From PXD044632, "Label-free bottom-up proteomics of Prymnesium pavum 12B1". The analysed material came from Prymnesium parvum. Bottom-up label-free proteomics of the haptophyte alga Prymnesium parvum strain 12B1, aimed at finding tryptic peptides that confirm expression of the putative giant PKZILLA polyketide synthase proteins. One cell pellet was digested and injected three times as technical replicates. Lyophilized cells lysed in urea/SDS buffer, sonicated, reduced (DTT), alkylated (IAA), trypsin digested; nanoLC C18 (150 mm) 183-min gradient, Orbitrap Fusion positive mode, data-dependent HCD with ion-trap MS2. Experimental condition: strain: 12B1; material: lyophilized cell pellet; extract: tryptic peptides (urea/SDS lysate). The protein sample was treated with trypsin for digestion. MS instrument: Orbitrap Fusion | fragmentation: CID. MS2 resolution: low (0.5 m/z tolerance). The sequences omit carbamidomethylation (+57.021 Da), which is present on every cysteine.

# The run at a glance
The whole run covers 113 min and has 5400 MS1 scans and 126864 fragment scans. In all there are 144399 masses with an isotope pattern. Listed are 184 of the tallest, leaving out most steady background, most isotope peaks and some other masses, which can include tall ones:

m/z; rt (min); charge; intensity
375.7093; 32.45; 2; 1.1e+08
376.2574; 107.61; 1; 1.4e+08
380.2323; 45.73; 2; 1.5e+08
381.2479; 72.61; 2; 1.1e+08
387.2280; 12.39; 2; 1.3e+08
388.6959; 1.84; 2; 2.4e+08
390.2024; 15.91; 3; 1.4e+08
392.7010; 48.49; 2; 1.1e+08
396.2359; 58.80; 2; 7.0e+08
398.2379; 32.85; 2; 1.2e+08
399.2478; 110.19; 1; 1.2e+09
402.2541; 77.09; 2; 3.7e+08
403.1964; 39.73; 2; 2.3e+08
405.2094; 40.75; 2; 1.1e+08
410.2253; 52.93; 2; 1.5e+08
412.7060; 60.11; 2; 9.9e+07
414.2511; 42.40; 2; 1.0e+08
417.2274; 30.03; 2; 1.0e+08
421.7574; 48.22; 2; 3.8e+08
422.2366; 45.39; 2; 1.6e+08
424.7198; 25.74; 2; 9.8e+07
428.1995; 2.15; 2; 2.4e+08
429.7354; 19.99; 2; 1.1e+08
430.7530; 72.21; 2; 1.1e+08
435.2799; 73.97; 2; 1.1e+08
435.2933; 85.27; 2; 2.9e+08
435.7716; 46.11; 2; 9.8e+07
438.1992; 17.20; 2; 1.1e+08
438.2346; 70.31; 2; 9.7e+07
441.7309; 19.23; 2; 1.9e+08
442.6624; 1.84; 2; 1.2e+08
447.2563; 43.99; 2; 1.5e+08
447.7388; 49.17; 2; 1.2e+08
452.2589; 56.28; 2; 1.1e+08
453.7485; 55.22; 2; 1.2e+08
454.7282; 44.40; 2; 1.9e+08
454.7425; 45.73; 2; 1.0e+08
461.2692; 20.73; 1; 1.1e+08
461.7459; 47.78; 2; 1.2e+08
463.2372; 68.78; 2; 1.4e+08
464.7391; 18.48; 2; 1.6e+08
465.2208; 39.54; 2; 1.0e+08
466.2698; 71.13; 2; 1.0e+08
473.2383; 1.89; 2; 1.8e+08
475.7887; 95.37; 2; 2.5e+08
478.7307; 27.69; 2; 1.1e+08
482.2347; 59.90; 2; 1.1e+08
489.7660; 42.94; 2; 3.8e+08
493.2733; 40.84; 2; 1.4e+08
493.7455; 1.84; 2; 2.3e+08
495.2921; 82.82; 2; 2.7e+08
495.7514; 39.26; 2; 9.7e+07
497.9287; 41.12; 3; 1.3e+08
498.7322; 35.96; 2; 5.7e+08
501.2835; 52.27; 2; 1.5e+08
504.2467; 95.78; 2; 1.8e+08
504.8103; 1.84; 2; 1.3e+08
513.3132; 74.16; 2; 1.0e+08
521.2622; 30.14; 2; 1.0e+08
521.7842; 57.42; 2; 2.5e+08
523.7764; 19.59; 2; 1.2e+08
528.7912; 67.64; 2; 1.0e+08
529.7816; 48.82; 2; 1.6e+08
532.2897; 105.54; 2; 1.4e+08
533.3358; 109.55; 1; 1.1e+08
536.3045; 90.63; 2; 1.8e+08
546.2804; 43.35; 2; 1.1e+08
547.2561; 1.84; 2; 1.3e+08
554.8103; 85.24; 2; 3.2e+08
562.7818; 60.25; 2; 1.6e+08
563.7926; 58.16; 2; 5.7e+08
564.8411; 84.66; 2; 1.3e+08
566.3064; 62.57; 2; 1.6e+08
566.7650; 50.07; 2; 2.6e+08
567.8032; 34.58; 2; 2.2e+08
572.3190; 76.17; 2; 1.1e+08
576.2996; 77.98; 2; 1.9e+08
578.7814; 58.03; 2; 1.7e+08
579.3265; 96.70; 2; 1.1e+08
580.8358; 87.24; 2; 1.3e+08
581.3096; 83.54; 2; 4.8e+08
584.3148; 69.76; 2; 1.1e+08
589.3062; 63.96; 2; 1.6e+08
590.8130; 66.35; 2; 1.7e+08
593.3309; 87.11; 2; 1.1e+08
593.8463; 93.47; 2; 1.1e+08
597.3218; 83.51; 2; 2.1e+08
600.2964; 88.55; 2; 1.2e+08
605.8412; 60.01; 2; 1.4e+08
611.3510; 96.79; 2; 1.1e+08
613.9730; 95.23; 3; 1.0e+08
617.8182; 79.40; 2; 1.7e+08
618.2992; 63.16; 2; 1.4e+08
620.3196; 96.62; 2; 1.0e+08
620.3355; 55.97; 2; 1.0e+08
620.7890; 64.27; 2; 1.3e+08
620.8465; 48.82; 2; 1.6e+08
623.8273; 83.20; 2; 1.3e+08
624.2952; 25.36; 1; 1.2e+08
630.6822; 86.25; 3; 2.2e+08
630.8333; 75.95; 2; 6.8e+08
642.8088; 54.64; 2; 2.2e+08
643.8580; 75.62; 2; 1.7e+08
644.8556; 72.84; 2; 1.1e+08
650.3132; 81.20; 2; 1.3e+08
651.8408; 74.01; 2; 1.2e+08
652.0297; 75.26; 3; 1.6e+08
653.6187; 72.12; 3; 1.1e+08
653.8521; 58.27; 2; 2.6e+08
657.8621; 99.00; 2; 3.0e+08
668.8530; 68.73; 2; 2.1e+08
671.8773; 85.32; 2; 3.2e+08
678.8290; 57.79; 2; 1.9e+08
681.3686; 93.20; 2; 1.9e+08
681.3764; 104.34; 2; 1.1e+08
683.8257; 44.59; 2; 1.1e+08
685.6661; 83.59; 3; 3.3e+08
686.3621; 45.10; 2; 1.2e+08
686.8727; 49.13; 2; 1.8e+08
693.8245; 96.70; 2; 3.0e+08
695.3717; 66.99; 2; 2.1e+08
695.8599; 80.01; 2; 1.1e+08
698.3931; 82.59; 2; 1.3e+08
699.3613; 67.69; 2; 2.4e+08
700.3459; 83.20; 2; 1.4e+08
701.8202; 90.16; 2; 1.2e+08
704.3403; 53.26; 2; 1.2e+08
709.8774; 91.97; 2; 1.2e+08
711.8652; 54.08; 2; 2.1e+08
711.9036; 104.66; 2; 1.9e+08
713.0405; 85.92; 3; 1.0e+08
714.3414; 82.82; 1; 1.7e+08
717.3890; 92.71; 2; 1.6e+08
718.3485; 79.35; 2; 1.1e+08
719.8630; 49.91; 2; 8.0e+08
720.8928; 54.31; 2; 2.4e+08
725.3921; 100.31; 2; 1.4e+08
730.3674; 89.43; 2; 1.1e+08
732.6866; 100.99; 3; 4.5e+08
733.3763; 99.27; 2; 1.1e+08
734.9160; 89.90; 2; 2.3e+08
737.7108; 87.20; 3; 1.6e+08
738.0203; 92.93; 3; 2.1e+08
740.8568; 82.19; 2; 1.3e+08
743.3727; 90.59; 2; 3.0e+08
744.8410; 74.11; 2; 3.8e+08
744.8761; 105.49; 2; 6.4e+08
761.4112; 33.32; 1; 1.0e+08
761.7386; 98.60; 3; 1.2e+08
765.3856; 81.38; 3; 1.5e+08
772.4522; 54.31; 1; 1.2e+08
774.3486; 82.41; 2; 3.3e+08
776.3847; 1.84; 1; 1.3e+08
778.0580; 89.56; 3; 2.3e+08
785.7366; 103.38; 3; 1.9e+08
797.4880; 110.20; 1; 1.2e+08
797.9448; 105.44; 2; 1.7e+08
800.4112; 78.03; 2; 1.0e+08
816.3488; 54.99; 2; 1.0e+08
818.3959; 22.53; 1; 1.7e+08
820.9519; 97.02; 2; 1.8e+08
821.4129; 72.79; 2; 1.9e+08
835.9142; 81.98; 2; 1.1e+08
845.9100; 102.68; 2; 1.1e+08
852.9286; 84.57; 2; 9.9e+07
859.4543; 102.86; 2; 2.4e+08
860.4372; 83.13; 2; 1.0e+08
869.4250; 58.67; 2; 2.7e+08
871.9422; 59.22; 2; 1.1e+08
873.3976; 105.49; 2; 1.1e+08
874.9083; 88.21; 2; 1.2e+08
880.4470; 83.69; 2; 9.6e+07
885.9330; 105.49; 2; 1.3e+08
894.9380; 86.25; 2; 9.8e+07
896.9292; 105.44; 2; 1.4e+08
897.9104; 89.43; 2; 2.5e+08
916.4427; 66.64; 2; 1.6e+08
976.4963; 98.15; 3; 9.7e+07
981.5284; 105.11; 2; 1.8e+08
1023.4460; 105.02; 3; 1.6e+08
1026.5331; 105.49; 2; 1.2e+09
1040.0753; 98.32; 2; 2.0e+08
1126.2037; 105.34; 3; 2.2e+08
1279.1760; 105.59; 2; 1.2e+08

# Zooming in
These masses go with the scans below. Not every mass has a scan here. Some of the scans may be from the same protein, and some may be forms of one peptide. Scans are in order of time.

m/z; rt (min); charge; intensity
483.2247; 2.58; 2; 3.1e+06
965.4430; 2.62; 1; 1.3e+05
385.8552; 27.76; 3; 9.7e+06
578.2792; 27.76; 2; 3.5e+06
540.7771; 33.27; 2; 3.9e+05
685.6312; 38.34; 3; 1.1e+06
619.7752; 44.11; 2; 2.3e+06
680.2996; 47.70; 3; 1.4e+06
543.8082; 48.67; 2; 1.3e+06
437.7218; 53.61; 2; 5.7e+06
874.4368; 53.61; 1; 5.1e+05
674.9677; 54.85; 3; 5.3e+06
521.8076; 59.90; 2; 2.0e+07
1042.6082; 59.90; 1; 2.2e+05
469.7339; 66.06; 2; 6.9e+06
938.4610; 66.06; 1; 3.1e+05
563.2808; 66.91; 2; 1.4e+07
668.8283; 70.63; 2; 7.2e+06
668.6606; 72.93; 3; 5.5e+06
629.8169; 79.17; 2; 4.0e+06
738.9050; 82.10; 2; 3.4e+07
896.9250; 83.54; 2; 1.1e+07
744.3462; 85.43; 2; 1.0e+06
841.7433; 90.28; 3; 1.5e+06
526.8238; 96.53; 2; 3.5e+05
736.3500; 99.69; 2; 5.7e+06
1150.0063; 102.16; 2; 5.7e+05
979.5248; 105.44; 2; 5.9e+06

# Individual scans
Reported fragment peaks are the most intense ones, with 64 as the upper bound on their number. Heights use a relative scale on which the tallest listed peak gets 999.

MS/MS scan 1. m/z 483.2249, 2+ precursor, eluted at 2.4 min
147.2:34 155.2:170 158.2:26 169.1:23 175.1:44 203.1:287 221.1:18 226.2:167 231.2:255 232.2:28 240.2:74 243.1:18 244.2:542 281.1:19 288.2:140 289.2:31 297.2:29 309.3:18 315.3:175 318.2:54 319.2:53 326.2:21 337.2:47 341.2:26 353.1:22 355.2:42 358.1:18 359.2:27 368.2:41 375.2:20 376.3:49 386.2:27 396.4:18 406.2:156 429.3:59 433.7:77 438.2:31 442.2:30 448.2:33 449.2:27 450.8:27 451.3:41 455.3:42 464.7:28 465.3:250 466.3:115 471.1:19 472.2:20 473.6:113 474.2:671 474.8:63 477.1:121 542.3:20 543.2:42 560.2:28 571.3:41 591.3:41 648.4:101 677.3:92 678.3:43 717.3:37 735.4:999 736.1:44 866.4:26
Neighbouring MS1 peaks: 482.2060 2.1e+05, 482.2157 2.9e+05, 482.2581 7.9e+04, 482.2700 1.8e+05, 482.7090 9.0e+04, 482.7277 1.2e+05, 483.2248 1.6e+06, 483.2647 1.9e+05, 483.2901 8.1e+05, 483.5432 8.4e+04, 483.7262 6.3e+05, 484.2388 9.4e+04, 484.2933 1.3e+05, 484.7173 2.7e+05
Peak annotations: 175.1 y1, 232.2 y2, 319.2 y3, 406.2 y4, 477.1 y5, 591.3 y6, 648.4 y7, 735.4 y8, 368.2 y8++, 866.4 y9, 433.7 y9++, 231.2 b2, 318.2 b3, 375.2 b4, 560.2 b6, 158.2 y1-NH3, 472.2 b5-NH3, 542.3 b6-H2O, 543.2 b6-NH3, 203.1 a2, 474.2 parent-H2O++
Best candidate: VMSGNASSGR
Probability correct: 0.99
From: Glutathione transferase (AB1Y20_019016, A0AB34JQ96)

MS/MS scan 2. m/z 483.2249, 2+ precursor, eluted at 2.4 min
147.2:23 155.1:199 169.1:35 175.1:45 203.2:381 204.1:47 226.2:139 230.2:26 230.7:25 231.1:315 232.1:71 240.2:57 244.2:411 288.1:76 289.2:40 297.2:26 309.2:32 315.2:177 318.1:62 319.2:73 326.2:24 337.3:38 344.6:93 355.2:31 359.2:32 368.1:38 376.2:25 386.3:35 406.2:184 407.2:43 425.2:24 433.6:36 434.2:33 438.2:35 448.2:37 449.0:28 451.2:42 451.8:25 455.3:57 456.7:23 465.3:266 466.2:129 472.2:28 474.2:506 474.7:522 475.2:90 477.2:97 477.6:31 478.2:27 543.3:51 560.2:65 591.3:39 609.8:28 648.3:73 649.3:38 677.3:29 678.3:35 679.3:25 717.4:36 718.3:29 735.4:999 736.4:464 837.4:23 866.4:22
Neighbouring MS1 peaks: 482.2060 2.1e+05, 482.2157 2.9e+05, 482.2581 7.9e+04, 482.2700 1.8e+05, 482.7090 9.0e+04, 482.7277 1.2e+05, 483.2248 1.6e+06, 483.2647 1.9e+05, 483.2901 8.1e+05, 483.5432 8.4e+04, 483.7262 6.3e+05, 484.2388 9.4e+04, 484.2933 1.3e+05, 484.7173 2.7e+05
Same precursor as scan 1 and at about the same time. Shared peaks include that scan's y2, y3, y4, y5, y6, y7, y8 and y9.
Peak annotations: 175.1 y1, 232.1 y2, 319.2 y3, 406.2 y4, 477.2 y5, 591.3 y6, 648.3 y7, 735.4 y8, 866.4 y9, 231.1 b2, 318.1 b3, 560.2 b6, 472.2 b5-NH3, 543.3 b6-NH3, 203.2 a2, 474.7 parent-H2O++, 407.2 y4 isotope, 649.3 y7 isotope, 736.4 y8 isotope
Best candidate: VMSGNASSGR
Probability correct: 0.99
From: Glutathione transferase (AB1Y20_019016, A0AB34JQ96)

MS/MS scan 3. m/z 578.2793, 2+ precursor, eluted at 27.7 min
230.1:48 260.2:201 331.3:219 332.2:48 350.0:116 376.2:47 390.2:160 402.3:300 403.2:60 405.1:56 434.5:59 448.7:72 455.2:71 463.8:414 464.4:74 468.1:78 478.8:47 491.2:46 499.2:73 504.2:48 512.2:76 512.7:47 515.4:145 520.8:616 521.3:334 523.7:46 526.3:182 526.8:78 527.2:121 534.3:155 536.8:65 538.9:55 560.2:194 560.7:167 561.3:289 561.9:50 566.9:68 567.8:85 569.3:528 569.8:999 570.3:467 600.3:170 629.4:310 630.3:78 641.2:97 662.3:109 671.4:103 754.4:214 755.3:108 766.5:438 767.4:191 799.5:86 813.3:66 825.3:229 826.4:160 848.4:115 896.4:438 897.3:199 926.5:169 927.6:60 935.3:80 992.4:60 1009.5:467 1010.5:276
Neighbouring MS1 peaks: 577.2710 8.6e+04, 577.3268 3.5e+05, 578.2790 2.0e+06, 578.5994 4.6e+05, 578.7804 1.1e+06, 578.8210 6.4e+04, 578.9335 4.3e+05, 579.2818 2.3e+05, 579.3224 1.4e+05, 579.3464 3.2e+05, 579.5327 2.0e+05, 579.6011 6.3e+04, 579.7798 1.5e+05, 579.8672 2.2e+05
Peak annotations: 260.2 y2, 331.3 y3, 402.3 y4, 515.4 y5, 629.4 y6, 766.5 y7, 926.5 y8, 463.8 y8++, 520.8 y9++, 230.1 b2, 390.2 b3, 527.2 b4, 641.2 b5, 754.4 b6, 825.3 b7, 896.4 b8, 1009.5 b9, 992.4 b9-NH3, 499.2 a4, 569.3 parent-H2O++, 403.2 y4 isotope, 630.3 y6 isotope, 755.3 b6 isotope, 767.4 y7 isotope, 897.3 b8 isotope, 927.6 y8 isotope, 1010.5 b9 isotope
Best candidate: DNCHNIAAIK
Probability correct: 0.99
From: Uncharacterized protein (AB1Y20_001335, A0AB34K7X1)

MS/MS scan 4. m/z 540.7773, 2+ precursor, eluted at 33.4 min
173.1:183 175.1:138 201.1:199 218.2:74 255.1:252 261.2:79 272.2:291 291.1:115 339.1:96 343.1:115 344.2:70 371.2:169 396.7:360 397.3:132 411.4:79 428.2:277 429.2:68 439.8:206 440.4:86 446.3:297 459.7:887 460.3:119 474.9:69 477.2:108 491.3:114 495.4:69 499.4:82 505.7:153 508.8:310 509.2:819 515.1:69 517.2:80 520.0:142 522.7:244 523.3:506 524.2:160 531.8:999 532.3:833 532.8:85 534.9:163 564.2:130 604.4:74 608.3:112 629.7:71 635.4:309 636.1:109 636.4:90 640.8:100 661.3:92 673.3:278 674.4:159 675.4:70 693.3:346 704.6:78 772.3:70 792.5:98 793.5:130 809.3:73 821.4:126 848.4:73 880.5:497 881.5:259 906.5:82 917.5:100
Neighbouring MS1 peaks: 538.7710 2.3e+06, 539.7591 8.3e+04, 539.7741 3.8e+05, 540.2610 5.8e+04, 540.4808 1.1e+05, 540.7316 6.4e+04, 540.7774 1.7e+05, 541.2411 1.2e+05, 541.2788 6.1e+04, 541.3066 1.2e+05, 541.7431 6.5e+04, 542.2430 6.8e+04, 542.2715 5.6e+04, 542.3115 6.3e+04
Peak annotations: 291.1 y3, 477.2 y5, 564.2 y6, 635.4 y7, 793.5 y9, 397.3 y9++, 880.5 y10, 201.1 b2, 446.3 b5, 517.2 b6, 604.4 b7, 460.3 y5-NH3, 428.2 b5-H2O, 499.4 b6-H2O, 673.3 b8-H2O, 772.3 b9-H2O, 173.1 a2, 531.8 parent-H2O++, 429.2 b5-H2O isotope, 674.4 b8-H2O isotope, 881.5 y10 isotope
Best candidate: SLSSAASSVSGK
Probability correct: 0.99
From: Amino acid transporter transmembrane domain-containing protein (AB1Y20_005261, A0AB34J5Q2)

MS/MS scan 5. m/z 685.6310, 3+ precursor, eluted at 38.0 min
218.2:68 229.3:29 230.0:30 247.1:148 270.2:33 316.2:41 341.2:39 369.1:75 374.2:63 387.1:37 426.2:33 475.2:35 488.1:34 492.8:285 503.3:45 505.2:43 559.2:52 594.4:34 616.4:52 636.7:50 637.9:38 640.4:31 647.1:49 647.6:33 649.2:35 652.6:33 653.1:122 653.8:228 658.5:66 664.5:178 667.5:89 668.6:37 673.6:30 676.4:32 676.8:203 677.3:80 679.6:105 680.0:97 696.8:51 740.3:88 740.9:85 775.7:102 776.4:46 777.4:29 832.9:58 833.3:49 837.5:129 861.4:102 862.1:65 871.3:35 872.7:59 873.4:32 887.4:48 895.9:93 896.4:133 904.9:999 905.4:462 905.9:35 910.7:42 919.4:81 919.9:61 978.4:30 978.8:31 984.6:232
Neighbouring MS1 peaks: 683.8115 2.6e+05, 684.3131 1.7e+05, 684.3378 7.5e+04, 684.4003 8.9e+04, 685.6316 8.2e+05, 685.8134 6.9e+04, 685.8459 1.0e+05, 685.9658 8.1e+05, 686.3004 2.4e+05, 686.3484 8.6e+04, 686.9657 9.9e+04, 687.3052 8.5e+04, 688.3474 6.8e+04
Peak annotations: 218.2 y2, 696.8 y12++, 740.3 y13++, 775.7 y14++, 832.9 y15++, 861.4 y16++, 904.9 y17++, 247.1 b2, 505.2 b5, 919.4 b17++, 895.9 y17-H2O++, 559.2 b6-NH3, 653.1 y11++ or y18+++, 679.6 parent-H2O+++
Best candidate: VM[Oxidation]SGNASSGRPM[Oxidation]AWEEDAK
Probability correct: 0.99
From: Glutathione transferase (AB1Y20_019016, A0AB34JQ96)

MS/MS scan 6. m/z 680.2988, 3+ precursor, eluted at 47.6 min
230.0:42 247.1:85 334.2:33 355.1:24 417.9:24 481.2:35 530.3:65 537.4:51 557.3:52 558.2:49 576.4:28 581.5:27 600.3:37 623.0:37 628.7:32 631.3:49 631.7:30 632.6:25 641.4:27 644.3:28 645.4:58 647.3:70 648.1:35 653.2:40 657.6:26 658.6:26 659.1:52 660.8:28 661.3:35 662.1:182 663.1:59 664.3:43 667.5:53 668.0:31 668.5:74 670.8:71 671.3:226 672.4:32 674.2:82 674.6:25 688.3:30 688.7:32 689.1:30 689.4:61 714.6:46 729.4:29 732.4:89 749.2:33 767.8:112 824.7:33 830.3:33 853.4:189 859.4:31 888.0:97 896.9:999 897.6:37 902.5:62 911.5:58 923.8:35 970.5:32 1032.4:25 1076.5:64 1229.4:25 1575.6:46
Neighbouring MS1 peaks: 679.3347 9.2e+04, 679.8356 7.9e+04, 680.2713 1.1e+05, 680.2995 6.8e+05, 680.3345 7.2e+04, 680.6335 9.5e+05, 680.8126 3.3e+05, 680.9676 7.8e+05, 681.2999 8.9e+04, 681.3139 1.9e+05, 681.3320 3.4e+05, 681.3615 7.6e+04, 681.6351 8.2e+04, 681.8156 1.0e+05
Compared with scan 5, this peptide measures about 16.00 Da lighter. Shared peaks include that scan's b2. Shifted by that mass, divided by the ion's charge: that scan's b17++ to 911.5, y12++ to 688.7, y13++ to 732.4, y14++ to 767.8, y16++ to 853.4.
Peak annotations: 1076.5 y9, 688.7 y12++, 732.4 y13++, 767.8 y14++, 853.4 y16++, 896.9 y17++, 970.5 y18++, 247.1 b2, 334.2 b3, 631.7 b13++, 911.5 b17++, 830.3 y7-H2O, 888.0 y17-H2O++, 674.2 parent-H2O+++
Best candidate: VM[Oxidation]SGNASSGRPMAWEEDAK
Probability correct: 0.98
From: Glutathione transferase (AB1Y20_019016, A0AB34JQ96)

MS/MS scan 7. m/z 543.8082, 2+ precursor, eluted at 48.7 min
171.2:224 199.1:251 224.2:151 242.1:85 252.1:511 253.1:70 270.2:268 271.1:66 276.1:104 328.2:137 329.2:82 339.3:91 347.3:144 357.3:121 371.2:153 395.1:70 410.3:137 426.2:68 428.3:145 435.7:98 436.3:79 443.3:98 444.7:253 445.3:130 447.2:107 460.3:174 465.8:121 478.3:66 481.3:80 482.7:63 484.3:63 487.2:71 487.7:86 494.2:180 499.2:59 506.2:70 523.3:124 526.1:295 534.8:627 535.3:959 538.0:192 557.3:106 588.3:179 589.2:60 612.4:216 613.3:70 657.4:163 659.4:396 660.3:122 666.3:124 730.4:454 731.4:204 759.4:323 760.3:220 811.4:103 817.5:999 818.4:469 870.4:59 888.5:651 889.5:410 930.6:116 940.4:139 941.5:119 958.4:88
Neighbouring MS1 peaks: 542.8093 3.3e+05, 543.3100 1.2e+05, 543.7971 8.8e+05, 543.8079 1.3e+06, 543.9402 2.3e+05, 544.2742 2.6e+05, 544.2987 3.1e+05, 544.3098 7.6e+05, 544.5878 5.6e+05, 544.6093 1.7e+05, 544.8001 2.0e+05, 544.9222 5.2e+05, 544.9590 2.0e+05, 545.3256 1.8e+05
Peak annotations: 347.3 y3, 588.3 y5, 659.4 y6, 958.4 y9, 242.1 b2, 371.2 b3, 428.3 b4, 499.2 b5, 612.4 b6, 940.4 b9, 224.2 b2-H2O, 410.3 b4-H2O, 481.3 b5-H2O, 534.8 parent-H2O++, 589.2 y5 isotope, 613.3 b6 isotope, 660.3 y6 isotope
Best candidate: QLEGALKEAK
Probability correct: 0.90
From: Cilia- and flagella-associated protein 157 (AB1Y20_019907, A0AB34JTL9)

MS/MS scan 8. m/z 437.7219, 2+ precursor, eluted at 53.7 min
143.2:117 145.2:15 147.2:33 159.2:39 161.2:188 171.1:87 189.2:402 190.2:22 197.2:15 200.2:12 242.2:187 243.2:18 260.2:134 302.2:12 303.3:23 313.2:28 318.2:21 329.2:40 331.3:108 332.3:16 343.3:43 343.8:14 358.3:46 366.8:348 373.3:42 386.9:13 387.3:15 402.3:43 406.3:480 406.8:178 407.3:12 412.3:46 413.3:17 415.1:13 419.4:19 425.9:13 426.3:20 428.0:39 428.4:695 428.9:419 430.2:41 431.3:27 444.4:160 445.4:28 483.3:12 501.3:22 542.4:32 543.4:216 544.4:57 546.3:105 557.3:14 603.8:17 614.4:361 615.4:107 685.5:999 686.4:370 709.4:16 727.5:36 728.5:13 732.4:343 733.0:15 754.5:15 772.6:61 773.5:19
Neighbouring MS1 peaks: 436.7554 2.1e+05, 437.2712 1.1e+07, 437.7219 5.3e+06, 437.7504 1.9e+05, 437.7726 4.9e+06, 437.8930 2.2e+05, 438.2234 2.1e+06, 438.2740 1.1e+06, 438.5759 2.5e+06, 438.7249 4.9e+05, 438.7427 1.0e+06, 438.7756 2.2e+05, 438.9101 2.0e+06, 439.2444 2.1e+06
Peak annotations: 147.2 y1, 318.2 y3, 546.3 y5, 732.4 y6, 366.8 y6++, 402.3 y7++, 143.2 b2, 329.2 b3, 444.4 b4, 428.4 parent-H2O++, 159.2 W immonium, 445.4 b4 isotope
Best candidate: AAWDLNGK
Probability correct: 0.98
From: Uncharacterized protein (AB1Y20_001335, A0AB34K7X1)

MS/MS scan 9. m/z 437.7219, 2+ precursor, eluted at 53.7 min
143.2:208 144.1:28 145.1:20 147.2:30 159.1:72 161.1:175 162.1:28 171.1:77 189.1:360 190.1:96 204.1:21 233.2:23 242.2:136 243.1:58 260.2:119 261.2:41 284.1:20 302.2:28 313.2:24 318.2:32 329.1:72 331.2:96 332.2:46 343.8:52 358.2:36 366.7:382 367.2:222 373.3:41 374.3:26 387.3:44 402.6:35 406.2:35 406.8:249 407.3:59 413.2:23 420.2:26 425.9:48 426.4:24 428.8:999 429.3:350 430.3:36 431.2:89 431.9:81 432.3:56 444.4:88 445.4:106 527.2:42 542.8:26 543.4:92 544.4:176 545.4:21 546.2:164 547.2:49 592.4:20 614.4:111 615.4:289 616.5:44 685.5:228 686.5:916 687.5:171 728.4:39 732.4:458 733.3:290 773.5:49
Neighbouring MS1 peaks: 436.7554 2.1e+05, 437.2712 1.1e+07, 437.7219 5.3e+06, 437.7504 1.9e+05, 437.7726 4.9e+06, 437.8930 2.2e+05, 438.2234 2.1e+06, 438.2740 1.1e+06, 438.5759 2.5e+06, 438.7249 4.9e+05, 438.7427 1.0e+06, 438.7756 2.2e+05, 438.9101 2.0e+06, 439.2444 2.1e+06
The same precursor as scan 8 and at about the same time. Recurring here: that scan's b2, b3, b4, y1, y3, y5, y6 and y6++.
Peak annotations: 147.2 y1, 204.1 y2, 318.2 y3, 431.2 y4, 546.2 y5, 732.4 y6, 366.7 y6++, 143.2 b2, 329.1 b3, 444.4 b4, 728.4 b7, 428.8 parent-H2O++, 159.1 W immonium, 547.2 y5 isotope
Best candidate: AAWDLNGK
Probability correct: 0.99
From: Uncharacterized protein (AB1Y20_001335, A0AB34K7X1)

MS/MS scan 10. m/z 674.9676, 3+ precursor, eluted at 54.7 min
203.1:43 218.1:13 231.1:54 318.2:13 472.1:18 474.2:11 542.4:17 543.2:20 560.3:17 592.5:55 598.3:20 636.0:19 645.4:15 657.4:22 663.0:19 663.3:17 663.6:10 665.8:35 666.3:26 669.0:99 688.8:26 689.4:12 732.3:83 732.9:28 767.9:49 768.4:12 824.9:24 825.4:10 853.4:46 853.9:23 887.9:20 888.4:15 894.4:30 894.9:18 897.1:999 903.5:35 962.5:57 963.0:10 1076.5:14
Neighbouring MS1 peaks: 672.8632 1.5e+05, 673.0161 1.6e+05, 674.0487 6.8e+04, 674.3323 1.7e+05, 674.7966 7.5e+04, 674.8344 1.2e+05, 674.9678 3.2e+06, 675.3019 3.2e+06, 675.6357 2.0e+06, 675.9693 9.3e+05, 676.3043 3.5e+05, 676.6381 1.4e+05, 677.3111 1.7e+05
Against scan 6, the neutral mass is about 15.99 Da lighter. Shared peaks include scan 6's y9, y12++, y13++, y14++, y16++ and y17++. Shifted by that mass, divided by the ion's charge: that scan's b2 to 231.1, b17++ to 903.5.
Peak annotations: 1076.5 y9, 688.8 y12++, 732.3 y13++, 767.9 y14++, 824.9 y15++, 853.4 y16++, 897.1 y17++, 231.1 b2, 903.5 b17++, 887.9 y17-H2O++, 543.2 b6-NH3, 894.4 b17-H2O++, 203.1 a2, 669.0 parent-H2O+++
Best candidate: VMSGNASSGRPMAWEEDAK
Probability correct: 0.99
From: Glutathione transferase (AB1Y20_019016, A0AB34JQ96)

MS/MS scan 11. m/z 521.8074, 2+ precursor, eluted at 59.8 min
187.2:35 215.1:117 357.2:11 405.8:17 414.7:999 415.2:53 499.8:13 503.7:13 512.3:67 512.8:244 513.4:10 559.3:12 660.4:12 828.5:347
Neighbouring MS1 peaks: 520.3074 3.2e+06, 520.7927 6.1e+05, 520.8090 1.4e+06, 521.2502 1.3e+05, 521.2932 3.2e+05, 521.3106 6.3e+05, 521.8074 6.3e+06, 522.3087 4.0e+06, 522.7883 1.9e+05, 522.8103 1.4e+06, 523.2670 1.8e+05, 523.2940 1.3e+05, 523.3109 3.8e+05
Peak annotations: 828.5 y8, 414.7 y8++, 215.1 b2, 187.2 a2, 512.8 parent-H2O++
Best candidate: LTPATGELLK
Probability correct: 0.90
From: Uncharacterized protein (AB1Y20_022712, A0AB34JH07)

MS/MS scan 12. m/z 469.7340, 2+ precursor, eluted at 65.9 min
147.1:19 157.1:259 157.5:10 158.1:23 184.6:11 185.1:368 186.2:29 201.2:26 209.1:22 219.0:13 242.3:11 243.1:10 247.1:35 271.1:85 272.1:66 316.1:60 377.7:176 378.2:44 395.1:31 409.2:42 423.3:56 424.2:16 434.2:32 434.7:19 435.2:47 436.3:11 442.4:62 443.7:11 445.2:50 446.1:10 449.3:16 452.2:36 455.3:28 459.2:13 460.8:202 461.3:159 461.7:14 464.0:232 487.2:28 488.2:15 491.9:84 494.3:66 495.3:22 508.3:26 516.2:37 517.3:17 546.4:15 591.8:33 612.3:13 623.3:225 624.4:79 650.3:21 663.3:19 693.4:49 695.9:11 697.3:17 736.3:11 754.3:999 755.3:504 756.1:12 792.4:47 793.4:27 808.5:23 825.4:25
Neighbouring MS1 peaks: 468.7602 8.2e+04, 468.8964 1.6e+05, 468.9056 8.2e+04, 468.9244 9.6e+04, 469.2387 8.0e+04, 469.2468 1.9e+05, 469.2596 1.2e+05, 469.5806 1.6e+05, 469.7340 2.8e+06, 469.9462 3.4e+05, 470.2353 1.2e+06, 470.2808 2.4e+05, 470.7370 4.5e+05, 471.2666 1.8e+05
Peak annotations: 423.3 y3, 494.3 y4, 623.3 y5, 754.3 y6, 377.7 y6++, 434.2 y7++, 185.1 b2, 316.1 b3, 445.2 b4, 516.2 b5, 792.4 b7, 157.1 a2, 460.8 parent-H2O++, 424.2 y3 isotope, 446.1 b4 isotope, 495.3 y4 isotope, 517.3 b5 isotope, 624.4 y5 isotope, 755.3 y6 isotope, 793.4 b7 isotope
Best candidate: ALMEAFEK
Probability correct: 0.99
From: Uncharacterized protein (AB1Y20_022712, A0AB34JH07)

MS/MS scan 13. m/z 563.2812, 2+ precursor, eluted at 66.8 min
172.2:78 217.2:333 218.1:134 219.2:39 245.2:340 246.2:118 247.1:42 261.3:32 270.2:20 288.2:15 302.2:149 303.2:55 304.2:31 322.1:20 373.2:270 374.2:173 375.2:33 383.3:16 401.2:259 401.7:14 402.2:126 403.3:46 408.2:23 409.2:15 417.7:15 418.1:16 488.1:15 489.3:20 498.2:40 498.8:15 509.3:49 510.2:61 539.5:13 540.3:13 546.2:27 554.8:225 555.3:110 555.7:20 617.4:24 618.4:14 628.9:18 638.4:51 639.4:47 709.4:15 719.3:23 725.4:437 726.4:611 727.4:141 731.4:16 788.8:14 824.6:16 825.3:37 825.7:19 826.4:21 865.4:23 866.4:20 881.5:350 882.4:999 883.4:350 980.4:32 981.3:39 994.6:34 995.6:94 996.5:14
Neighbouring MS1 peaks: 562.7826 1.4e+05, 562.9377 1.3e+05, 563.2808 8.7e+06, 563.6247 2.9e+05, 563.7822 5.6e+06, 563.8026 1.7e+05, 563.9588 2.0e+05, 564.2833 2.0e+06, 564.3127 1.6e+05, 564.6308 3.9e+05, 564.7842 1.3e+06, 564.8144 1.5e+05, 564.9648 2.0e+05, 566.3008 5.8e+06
Peak annotations: 261.3 y2, 408.2 y3, 509.3 y4, 638.4 y5, 725.4 y6, 881.5 y8, 994.6 y9, 245.2 b2, 302.2 b3, 401.2 b4, 617.4 b6, 865.4 b8, 217.2 a2, 373.2 a4
Best candidate: MLGVSETFNK
Probability correct: 0.99
From: Glutathione transferase (AB1Y20_019016, A0AB34JQ96)

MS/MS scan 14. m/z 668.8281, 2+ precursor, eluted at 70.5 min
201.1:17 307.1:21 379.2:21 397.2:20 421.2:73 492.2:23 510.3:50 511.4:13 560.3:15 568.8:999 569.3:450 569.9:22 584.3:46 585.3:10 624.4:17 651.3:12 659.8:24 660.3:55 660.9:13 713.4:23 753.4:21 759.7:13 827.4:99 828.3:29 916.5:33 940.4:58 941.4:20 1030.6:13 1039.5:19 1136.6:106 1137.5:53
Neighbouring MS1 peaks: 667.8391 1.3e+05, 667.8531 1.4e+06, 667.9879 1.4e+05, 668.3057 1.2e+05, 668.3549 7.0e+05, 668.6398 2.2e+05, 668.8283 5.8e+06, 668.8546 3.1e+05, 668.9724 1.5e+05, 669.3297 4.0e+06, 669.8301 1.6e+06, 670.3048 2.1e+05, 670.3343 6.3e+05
Peak annotations: 307.1 y2, 421.2 y3, 584.3 y4, 713.4 y5, 827.4 y6, 940.4 y7, 1136.6 y9, 568.8 y9++, 397.2 b4, 510.3 b5, 624.4 b6, 753.4 b7, 916.5 b8, 1030.6 b9, 379.2 b4-H2O, 492.2 b5-H2O, 659.8 parent-H2O++, 511.4 b5 isotope, 585.3 y4 isotope, 828.3 y6 isotope, 941.4 y7 isotope, 1137.5 y9 isotope
Best candidate: SLPVLNEYNCK
Probability correct: 0.99
From: Uncharacterized protein (AB1Y20_001335, A0AB34K7X1)

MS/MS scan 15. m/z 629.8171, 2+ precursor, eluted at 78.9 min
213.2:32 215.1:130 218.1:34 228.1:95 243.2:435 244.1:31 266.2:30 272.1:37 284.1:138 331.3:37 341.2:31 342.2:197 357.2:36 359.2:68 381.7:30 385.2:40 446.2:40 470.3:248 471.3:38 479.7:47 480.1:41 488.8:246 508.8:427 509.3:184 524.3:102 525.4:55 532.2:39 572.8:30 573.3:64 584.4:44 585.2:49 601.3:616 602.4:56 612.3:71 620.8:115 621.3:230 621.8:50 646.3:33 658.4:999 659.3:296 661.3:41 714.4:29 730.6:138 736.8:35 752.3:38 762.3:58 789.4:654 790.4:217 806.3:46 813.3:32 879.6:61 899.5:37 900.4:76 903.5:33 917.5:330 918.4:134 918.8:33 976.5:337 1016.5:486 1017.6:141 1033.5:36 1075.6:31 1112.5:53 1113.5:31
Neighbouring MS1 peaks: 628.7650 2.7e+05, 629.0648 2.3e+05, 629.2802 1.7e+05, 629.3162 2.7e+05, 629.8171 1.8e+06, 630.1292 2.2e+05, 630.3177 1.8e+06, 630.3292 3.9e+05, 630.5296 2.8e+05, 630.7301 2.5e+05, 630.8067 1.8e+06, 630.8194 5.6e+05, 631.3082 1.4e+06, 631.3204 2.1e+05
Peak annotations: 218.1 y2, 331.3 y3, 446.2 y4, 658.4 y6, 789.4 y7, 917.5 y8, 1016.5 y9, 508.8 y9++, 243.2 b2, 342.2 b3, 470.3 b4, 601.3 b5, 813.3 b7, 1112.5 b10, 899.5 y8-H2O, 215.1 a2, 620.8 parent-H2O++, 471.3 b4 isotope, 602.4 b5 isotope, 659.3 y6 isotope, 790.4 y7 isotope, 918.4 y8 isotope, 1017.6 y9 isotope, 1113.5 b10 isotope
Best candidate: LEVQMPDDLAK
Probability correct: 0.99
From: Uncharacterized protein (AB1Y20_022712, A0AB34JH07)

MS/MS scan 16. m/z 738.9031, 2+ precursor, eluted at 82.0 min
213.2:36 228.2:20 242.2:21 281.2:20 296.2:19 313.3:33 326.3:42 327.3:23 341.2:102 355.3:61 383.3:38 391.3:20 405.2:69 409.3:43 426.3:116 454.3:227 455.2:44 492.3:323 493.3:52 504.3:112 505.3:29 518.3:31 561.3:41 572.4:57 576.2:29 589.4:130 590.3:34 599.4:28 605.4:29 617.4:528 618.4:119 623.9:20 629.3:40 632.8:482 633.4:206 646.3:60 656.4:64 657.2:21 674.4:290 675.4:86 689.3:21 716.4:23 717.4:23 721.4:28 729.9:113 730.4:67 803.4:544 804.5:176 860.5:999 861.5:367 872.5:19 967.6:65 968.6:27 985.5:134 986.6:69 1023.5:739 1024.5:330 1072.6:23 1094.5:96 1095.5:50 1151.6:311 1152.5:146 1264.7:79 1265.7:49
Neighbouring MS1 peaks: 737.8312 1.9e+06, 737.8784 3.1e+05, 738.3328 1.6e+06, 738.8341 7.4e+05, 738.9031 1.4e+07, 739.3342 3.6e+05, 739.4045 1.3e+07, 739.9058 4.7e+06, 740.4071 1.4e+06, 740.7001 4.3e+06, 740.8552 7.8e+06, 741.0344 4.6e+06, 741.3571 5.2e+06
Peak annotations: 405.2 y3, 492.3 y4, 605.4 y5, 803.4 y7, 860.5 y8, 1023.5 y9, 1094.5 y10, 1151.6 y11, 576.2 y11++, 1264.7 y12, 632.8 y12++, 213.2 b2, 326.3 b3, 383.3 b4, 454.3 b5, 617.4 b6, 674.4 b7, 872.5 b9, 985.5 b10, 1072.6 b11, 599.4 b6-H2O, 656.4 b7-H2O, 967.6 b10-H2O, 355.3 a4, 426.3 a5, 589.4 a6, 729.9 parent-H2O++, 455.2 b5 isotope, 493.3 y4 isotope, 618.4 b6 isotope, 675.4 b7 isotope, 804.5 y7 isotope, 861.5 y8 isotope, 986.6 b10 isotope, 1024.5 y9 isotope, 1095.5 y10 isotope, 1152.5 y11 isotope, 1265.7 y12 isotope
Best candidate: VLLGAYGPTISTER
Probability correct: 0.99
From: Glutathione transferase (AB1Y20_019016, A0AB34JQ96)

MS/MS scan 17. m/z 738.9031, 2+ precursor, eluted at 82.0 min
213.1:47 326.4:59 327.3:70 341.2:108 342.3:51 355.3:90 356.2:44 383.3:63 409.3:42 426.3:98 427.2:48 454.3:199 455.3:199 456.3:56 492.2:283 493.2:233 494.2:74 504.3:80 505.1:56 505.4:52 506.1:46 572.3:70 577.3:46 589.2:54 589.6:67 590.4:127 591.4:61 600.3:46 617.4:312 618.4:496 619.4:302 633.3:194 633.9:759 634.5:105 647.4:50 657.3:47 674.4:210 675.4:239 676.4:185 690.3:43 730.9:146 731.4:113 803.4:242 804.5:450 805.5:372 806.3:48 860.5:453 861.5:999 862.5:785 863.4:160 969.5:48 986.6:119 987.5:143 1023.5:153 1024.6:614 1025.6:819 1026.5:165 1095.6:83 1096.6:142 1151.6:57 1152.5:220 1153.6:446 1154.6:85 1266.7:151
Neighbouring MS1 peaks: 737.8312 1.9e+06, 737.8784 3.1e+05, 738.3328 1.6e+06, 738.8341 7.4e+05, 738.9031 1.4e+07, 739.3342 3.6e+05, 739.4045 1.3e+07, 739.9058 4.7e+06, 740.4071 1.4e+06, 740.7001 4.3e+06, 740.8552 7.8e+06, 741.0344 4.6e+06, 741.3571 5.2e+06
The same precursor as scan 16 and at about the same time. Shared peaks include that scan's b6, b7, y4, y7, y8, y9, y11 and y12++.
Peak annotations: 492.2 y4, 803.4 y7, 860.5 y8, 1023.5 y9, 1151.6 y11, 633.3 y12++, 213.1 b2, 326.4 b3, 383.3 b4, 454.3 b5, 617.4 b6, 674.4 b7, 600.3 b6-NH3, 657.3 b7-NH3, 355.3 a4, 426.3 a5
Best candidate: VLLGAYGPTISTER
Probability correct: 0.90
From: Glutathione transferase (AB1Y20_019016, A0AB34JQ96)

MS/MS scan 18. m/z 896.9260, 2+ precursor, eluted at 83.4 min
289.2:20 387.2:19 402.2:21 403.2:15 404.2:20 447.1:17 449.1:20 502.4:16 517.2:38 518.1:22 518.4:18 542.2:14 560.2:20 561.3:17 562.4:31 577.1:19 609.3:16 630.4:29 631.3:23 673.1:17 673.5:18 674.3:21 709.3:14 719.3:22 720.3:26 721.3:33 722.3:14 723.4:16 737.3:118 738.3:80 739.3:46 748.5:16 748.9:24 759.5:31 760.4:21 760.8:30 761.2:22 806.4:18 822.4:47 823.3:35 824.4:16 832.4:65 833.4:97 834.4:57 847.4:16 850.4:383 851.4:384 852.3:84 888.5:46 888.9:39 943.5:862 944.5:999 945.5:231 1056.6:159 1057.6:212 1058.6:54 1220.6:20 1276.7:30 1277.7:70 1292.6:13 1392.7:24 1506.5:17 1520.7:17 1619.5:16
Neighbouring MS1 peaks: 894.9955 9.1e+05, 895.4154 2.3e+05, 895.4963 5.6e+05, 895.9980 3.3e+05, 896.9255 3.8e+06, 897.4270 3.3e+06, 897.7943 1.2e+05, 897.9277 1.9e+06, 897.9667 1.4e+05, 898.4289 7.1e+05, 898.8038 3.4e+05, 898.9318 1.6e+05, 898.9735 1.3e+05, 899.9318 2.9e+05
Peak annotations: 630.4 y5, 759.5 y6, 943.5 y8, 1056.6 y9, 1276.7 y11, 402.2 b3, 517.2 b4, 737.3 b6, 850.4 b7, 719.3 b6-H2O, 720.3 b6-NH3, 832.4 b7-H2O, 833.4 b7-NH3, 822.4 a7, 834.4 b7-NH3 isotope
Best candidate: LCQDGYIPSEQDVLR
Probability correct: 0.99
From: Uncharacterized protein (AB1Y20_022712, A0AB34JH07)

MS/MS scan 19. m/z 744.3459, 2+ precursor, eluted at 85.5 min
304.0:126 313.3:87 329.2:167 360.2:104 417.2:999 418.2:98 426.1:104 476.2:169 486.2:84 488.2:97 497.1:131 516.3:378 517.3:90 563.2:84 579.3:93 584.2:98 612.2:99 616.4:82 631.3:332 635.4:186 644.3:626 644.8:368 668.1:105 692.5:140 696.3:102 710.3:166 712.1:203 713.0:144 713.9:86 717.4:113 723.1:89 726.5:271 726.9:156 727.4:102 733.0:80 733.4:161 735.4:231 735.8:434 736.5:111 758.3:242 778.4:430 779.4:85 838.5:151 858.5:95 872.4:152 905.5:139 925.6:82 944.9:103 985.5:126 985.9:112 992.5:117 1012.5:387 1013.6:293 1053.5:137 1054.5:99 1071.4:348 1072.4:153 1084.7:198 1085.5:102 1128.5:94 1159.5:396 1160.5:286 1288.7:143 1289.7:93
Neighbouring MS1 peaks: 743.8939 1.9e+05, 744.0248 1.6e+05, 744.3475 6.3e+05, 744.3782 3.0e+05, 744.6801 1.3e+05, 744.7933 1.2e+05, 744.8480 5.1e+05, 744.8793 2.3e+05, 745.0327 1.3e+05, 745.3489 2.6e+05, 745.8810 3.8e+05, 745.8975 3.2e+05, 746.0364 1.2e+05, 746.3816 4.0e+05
Peak annotations: 360.2 y3, 417.2 y4, 516.3 y5, 631.3 y6, 778.4 y7, 1012.5 y9, 1159.5 y10, 644.3 y11++, 329.2 b3, 476.2 b4, 563.2 b5, 710.3 b6, 1071.4 b9, 1128.5 b10, 1053.5 b9-H2O, 735.8 parent-H2O++, 418.2 y4 isotope, 517.3 y5 isotope, 779.4 y7 isotope, 1013.6 y9 isotope, 1072.4 b9 isotope, 1160.5 y10 isotope
Best candidate: SIQFSM[Oxidation]FDVGGQR
Probability correct: 0.99
From: Uncharacterized protein (AB1Y20_022712, A0AB34JH07)

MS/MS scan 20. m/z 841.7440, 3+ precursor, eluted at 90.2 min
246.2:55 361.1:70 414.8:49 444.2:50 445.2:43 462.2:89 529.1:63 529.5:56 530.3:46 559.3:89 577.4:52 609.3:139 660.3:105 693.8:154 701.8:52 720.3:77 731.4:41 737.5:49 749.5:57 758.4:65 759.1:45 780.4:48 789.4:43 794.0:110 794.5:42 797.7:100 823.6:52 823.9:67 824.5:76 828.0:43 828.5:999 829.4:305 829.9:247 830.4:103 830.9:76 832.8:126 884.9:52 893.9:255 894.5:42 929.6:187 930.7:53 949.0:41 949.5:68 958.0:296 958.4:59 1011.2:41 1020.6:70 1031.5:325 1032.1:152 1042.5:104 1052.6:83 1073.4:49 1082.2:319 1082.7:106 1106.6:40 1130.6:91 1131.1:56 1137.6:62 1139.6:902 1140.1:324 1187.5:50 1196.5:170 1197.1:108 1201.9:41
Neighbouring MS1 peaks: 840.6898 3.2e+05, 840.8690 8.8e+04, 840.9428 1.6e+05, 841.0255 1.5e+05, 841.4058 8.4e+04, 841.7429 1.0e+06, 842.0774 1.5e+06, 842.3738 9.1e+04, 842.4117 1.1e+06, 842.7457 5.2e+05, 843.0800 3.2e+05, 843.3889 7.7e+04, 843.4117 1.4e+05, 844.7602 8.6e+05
Peak annotations: 559.3 y5, 660.3 y6, 731.4 y7, 828.5 y8, 414.8 y8++, 929.6 y9, 1042.5 y10, 693.8 y13++, 758.4 y14++, 794.0 y15++, 829.9 y16++, 893.9 y17++, 958.0 y18++, 1031.5 y19++, 1082.2 y20++, 1139.6 y21++, 1196.5 y22++, 246.2 b2, 361.1 b3, 462.2 b4, 609.3 b5, 1137.6 b10, 797.7 b14++, 1130.6 y21-H2O++, 444.2 b4-H2O, 720.3 b6-NH3, 829.4 y8 isotope, 930.7 y9 isotope
Best candidate: MNDTFQEAAESEKLTPATGELLK
Probability correct: 0.99
From: Uncharacterized protein (AB1Y20_022712, A0AB34JH07)

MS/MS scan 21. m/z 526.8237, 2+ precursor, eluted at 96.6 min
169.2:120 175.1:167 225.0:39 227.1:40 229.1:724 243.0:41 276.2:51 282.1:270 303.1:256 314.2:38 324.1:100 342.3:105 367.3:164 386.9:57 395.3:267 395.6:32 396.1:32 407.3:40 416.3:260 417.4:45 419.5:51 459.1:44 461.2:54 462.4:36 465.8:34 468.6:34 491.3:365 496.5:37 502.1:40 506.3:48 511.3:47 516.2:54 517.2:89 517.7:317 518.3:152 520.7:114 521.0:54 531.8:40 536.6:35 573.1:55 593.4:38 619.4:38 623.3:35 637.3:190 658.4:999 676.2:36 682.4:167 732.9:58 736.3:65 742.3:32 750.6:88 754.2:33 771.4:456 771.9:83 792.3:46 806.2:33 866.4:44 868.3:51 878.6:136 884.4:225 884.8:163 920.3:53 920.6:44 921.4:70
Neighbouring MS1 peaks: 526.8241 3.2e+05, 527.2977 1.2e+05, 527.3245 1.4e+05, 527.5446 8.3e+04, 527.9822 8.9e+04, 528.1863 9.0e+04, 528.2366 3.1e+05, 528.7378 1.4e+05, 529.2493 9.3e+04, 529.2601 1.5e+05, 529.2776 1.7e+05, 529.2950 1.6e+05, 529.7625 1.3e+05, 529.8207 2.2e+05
Peak annotations: 175.1 y1, 303.1 y2, 416.3 y3, 658.4 y5, 771.4 y6, 884.4 y7, 491.3 y8++, 169.2 b2, 282.1 b3, 395.3 b4, 637.3 b6, 750.6 b7, 878.6 b8, 506.3 b5-H2O, 619.4 b6-H2O, 367.3 a4, 517.7 parent-H2O++, 417.4 y3 isotope
Best candidate: APLLELLQR
Probability correct: 0.99
From: Methionine synthase reductase (AB1Y20_018845, A0AB34JTM8)

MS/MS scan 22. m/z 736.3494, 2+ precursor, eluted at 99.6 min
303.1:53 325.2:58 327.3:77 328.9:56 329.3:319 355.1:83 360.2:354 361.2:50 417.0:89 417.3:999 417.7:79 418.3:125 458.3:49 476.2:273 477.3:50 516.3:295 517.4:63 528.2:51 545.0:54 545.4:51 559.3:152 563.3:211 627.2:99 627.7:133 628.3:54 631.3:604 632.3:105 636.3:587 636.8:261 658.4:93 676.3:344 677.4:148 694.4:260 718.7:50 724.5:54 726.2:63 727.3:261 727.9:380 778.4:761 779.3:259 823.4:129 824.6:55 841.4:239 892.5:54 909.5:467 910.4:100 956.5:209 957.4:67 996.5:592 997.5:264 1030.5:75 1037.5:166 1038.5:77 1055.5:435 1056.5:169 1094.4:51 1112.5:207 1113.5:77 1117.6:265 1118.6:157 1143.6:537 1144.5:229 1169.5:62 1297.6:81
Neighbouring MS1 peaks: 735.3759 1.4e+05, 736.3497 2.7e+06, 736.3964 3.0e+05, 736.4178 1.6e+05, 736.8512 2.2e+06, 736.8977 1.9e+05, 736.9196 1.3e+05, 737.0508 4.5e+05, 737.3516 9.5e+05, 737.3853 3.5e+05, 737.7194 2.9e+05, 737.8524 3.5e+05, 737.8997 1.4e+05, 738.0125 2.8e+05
Compared with scan 19, the neutral mass is about 15.99 Da lighter. The peaks in common include that scan's b3, b4, b5, y3, y4, y5, y6 and y7. Moved by the same mass: scan 19's b6 to 694.4, b9 to 1055.5, b10 to 1112.5, y9 to 996.5, y10 to 1143.6.
Peak annotations: 303.1 y2, 360.2 y3, 417.3 y4, 516.3 y5, 631.3 y6, 778.4 y7, 909.5 y8, 996.5 y9, 1143.6 y10, 636.3 y11++, 329.3 b3, 476.2 b4, 563.3 b5, 694.4 b6, 841.4 b7, 956.5 b8, 1055.5 b9, 1112.5 b10, 1169.5 b11, 1297.6 b12, 892.5 y8-NH3, 458.3 b4-H2O, 545.4 b5-H2O, 676.3 b6-H2O, 823.4 b7-H2O, 1037.5 b9-H2O, 1094.4 b10-H2O, 727.3 parent-H2O++, 361.2 y3 isotope, 477.3 b4 isotope, 517.4 y5 isotope, 632.3 y6 isotope, 779.3 y7 isotope, 824.6 b7-H2O isotope, 910.4 y8 isotope, 957.4 b8 isotope, 997.5 y9 isotope, 1056.5 b9 isotope, 1113.5 b10 isotope, 1144.5 y10 isotope
Best candidate: SIQFSMFDVGGQR
Probability correct: 0.99
From: Uncharacterized protein (AB1Y20_022712, A0AB34JH07)

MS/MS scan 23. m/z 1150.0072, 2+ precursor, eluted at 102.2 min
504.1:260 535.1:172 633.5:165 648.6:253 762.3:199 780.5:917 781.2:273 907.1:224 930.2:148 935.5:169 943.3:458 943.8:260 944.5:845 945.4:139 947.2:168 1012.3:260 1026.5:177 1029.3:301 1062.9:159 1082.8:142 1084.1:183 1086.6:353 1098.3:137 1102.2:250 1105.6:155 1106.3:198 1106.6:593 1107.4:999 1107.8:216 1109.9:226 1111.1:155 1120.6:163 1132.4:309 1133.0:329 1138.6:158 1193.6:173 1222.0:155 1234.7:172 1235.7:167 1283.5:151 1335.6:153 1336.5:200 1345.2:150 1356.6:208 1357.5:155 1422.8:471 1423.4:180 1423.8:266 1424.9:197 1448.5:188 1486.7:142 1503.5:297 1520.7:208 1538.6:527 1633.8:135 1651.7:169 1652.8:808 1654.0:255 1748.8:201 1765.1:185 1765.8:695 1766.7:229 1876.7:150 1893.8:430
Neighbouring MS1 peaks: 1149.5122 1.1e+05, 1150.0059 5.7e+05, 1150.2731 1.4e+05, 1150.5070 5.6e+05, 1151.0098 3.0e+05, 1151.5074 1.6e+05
Peak annotations: 633.5 y5, 780.5 y6, 943.3 y7, 1106.6 y8, 1234.7 y9, 1335.6 y10, 1422.8 y11, 1651.7 y13, 1765.1 y14, 947.2 y15++, 535.1 b4, 648.6 b5, 762.3 b6, 1193.6 b10, 1356.6 b11, 1520.7 y12-NH3, 1633.8 y13-H2O, 1893.8 b15-NH3, 1235.7 y9 isotope, 1357.5 b11 isotope
Best candidate: NEYQLNDSTQYYFEDITR
Probability correct: 0.99
From: Uncharacterized protein (AB1Y20_022712, A0AB34JH07)

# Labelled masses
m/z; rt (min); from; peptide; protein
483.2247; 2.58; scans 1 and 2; VMSGNASSGR; Glutathione transferase (A0AB34JQ96)
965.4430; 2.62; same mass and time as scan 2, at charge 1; VMSGNASSGR; Glutathione transferase (A0AB34JQ96)
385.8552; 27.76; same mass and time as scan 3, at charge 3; DNCHNIAAIK; Uncharacterized protein (A0AB34K7X1)
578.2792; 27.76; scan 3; DNCHNIAAIK; Uncharacterized protein (A0AB34K7X1)
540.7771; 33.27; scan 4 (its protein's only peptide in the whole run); SLSSAASSVSGK; Amino acid transporter transmembrane domain-containing protein (A0AB34J5Q2) (rests on one peptide)
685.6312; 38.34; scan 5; VM[Oxidation]SGNASSGRPM[Oxidation]AWEEDAK; Glutathione transferase (A0AB34JQ96)
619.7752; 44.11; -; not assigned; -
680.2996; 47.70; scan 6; VM[Oxidation]SGNASSGRPMAWEEDAK; Glutathione transferase (A0AB34JQ96)
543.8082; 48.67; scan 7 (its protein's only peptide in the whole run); QLEGALKEAK; Cilia- and flagella-associated protein 157 (A0AB34JTL9) (rests on one peptide)
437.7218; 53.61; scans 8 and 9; AAWDLNGK; Uncharacterized protein (A0AB34K7X1)
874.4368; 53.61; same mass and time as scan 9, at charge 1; AAWDLNGK; Uncharacterized protein (A0AB34K7X1)
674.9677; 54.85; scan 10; VMSGNASSGRPMAWEEDAK; Glutathione transferase (A0AB34JQ96)
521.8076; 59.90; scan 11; LTPATGELLK; Uncharacterized protein (A0AB34JH07)
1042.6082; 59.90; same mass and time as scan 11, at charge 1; LTPATGELLK; Uncharacterized protein (A0AB34JH07)
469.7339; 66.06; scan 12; ALMEAFEK; Uncharacterized protein (A0AB34JH07)
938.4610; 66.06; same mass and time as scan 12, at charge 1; ALMEAFEK; Uncharacterized protein (A0AB34JH07)
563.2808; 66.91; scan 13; MLGVSETFNK; Glutathione transferase (A0AB34JQ96)
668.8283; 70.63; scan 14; SLPVLNEYNCK; Uncharacterized protein (A0AB34K7X1)
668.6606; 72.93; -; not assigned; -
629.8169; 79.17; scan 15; LEVQMPDDLAK; Uncharacterized protein (A0AB34JH07)
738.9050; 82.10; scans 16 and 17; VLLGAYGPTISTER; Glutathione transferase (A0AB34JQ96)
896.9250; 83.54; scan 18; LCQDGYIPSEQDVLR; Uncharacterized protein (A0AB34JH07)
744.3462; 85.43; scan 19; SIQFSM[Oxidation]FDVGGQR; Uncharacterized protein (A0AB34JH07)
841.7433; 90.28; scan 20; MNDTFQEAAESEKLTPATGELLK; Uncharacterized protein (A0AB34JH07)
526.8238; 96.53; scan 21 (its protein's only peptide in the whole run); APLLELLQR; Methionine synthase reductase (A0AB34JTM8) (rests on one peptide)
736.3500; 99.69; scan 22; SIQFSMFDVGGQR; Uncharacterized protein (A0AB34JH07)
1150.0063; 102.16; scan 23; NEYQLNDSTQYYFEDITR; Uncharacterized protein (A0AB34JH07)
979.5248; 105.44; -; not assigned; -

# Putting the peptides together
- Scans 1, 2, 5, 6, 10, 13, 16 and 17: 4 peptides of Glutathione transferase (AB1Y20_019016, A0AB34JQ96). These scans cover residues 1-10, 35-53 and 64-77 of its 163 residues.
- Scans 3, 8, 9 and 14: 3 peptides of Uncharacterized protein (AB1Y20_001335, A0AB34K7X1). These scans cover residues 187-196, 204-211 and 222-232 of its 237 residues.
- Scans 11, 12, 15, 18, 19, 20, 22 and 23: 7 peptides of Uncharacterized protein (AB1Y20_022712, A0AB34JH07). These scans cover residues 92-133, 149-181 and 198-210 of its 357 residues.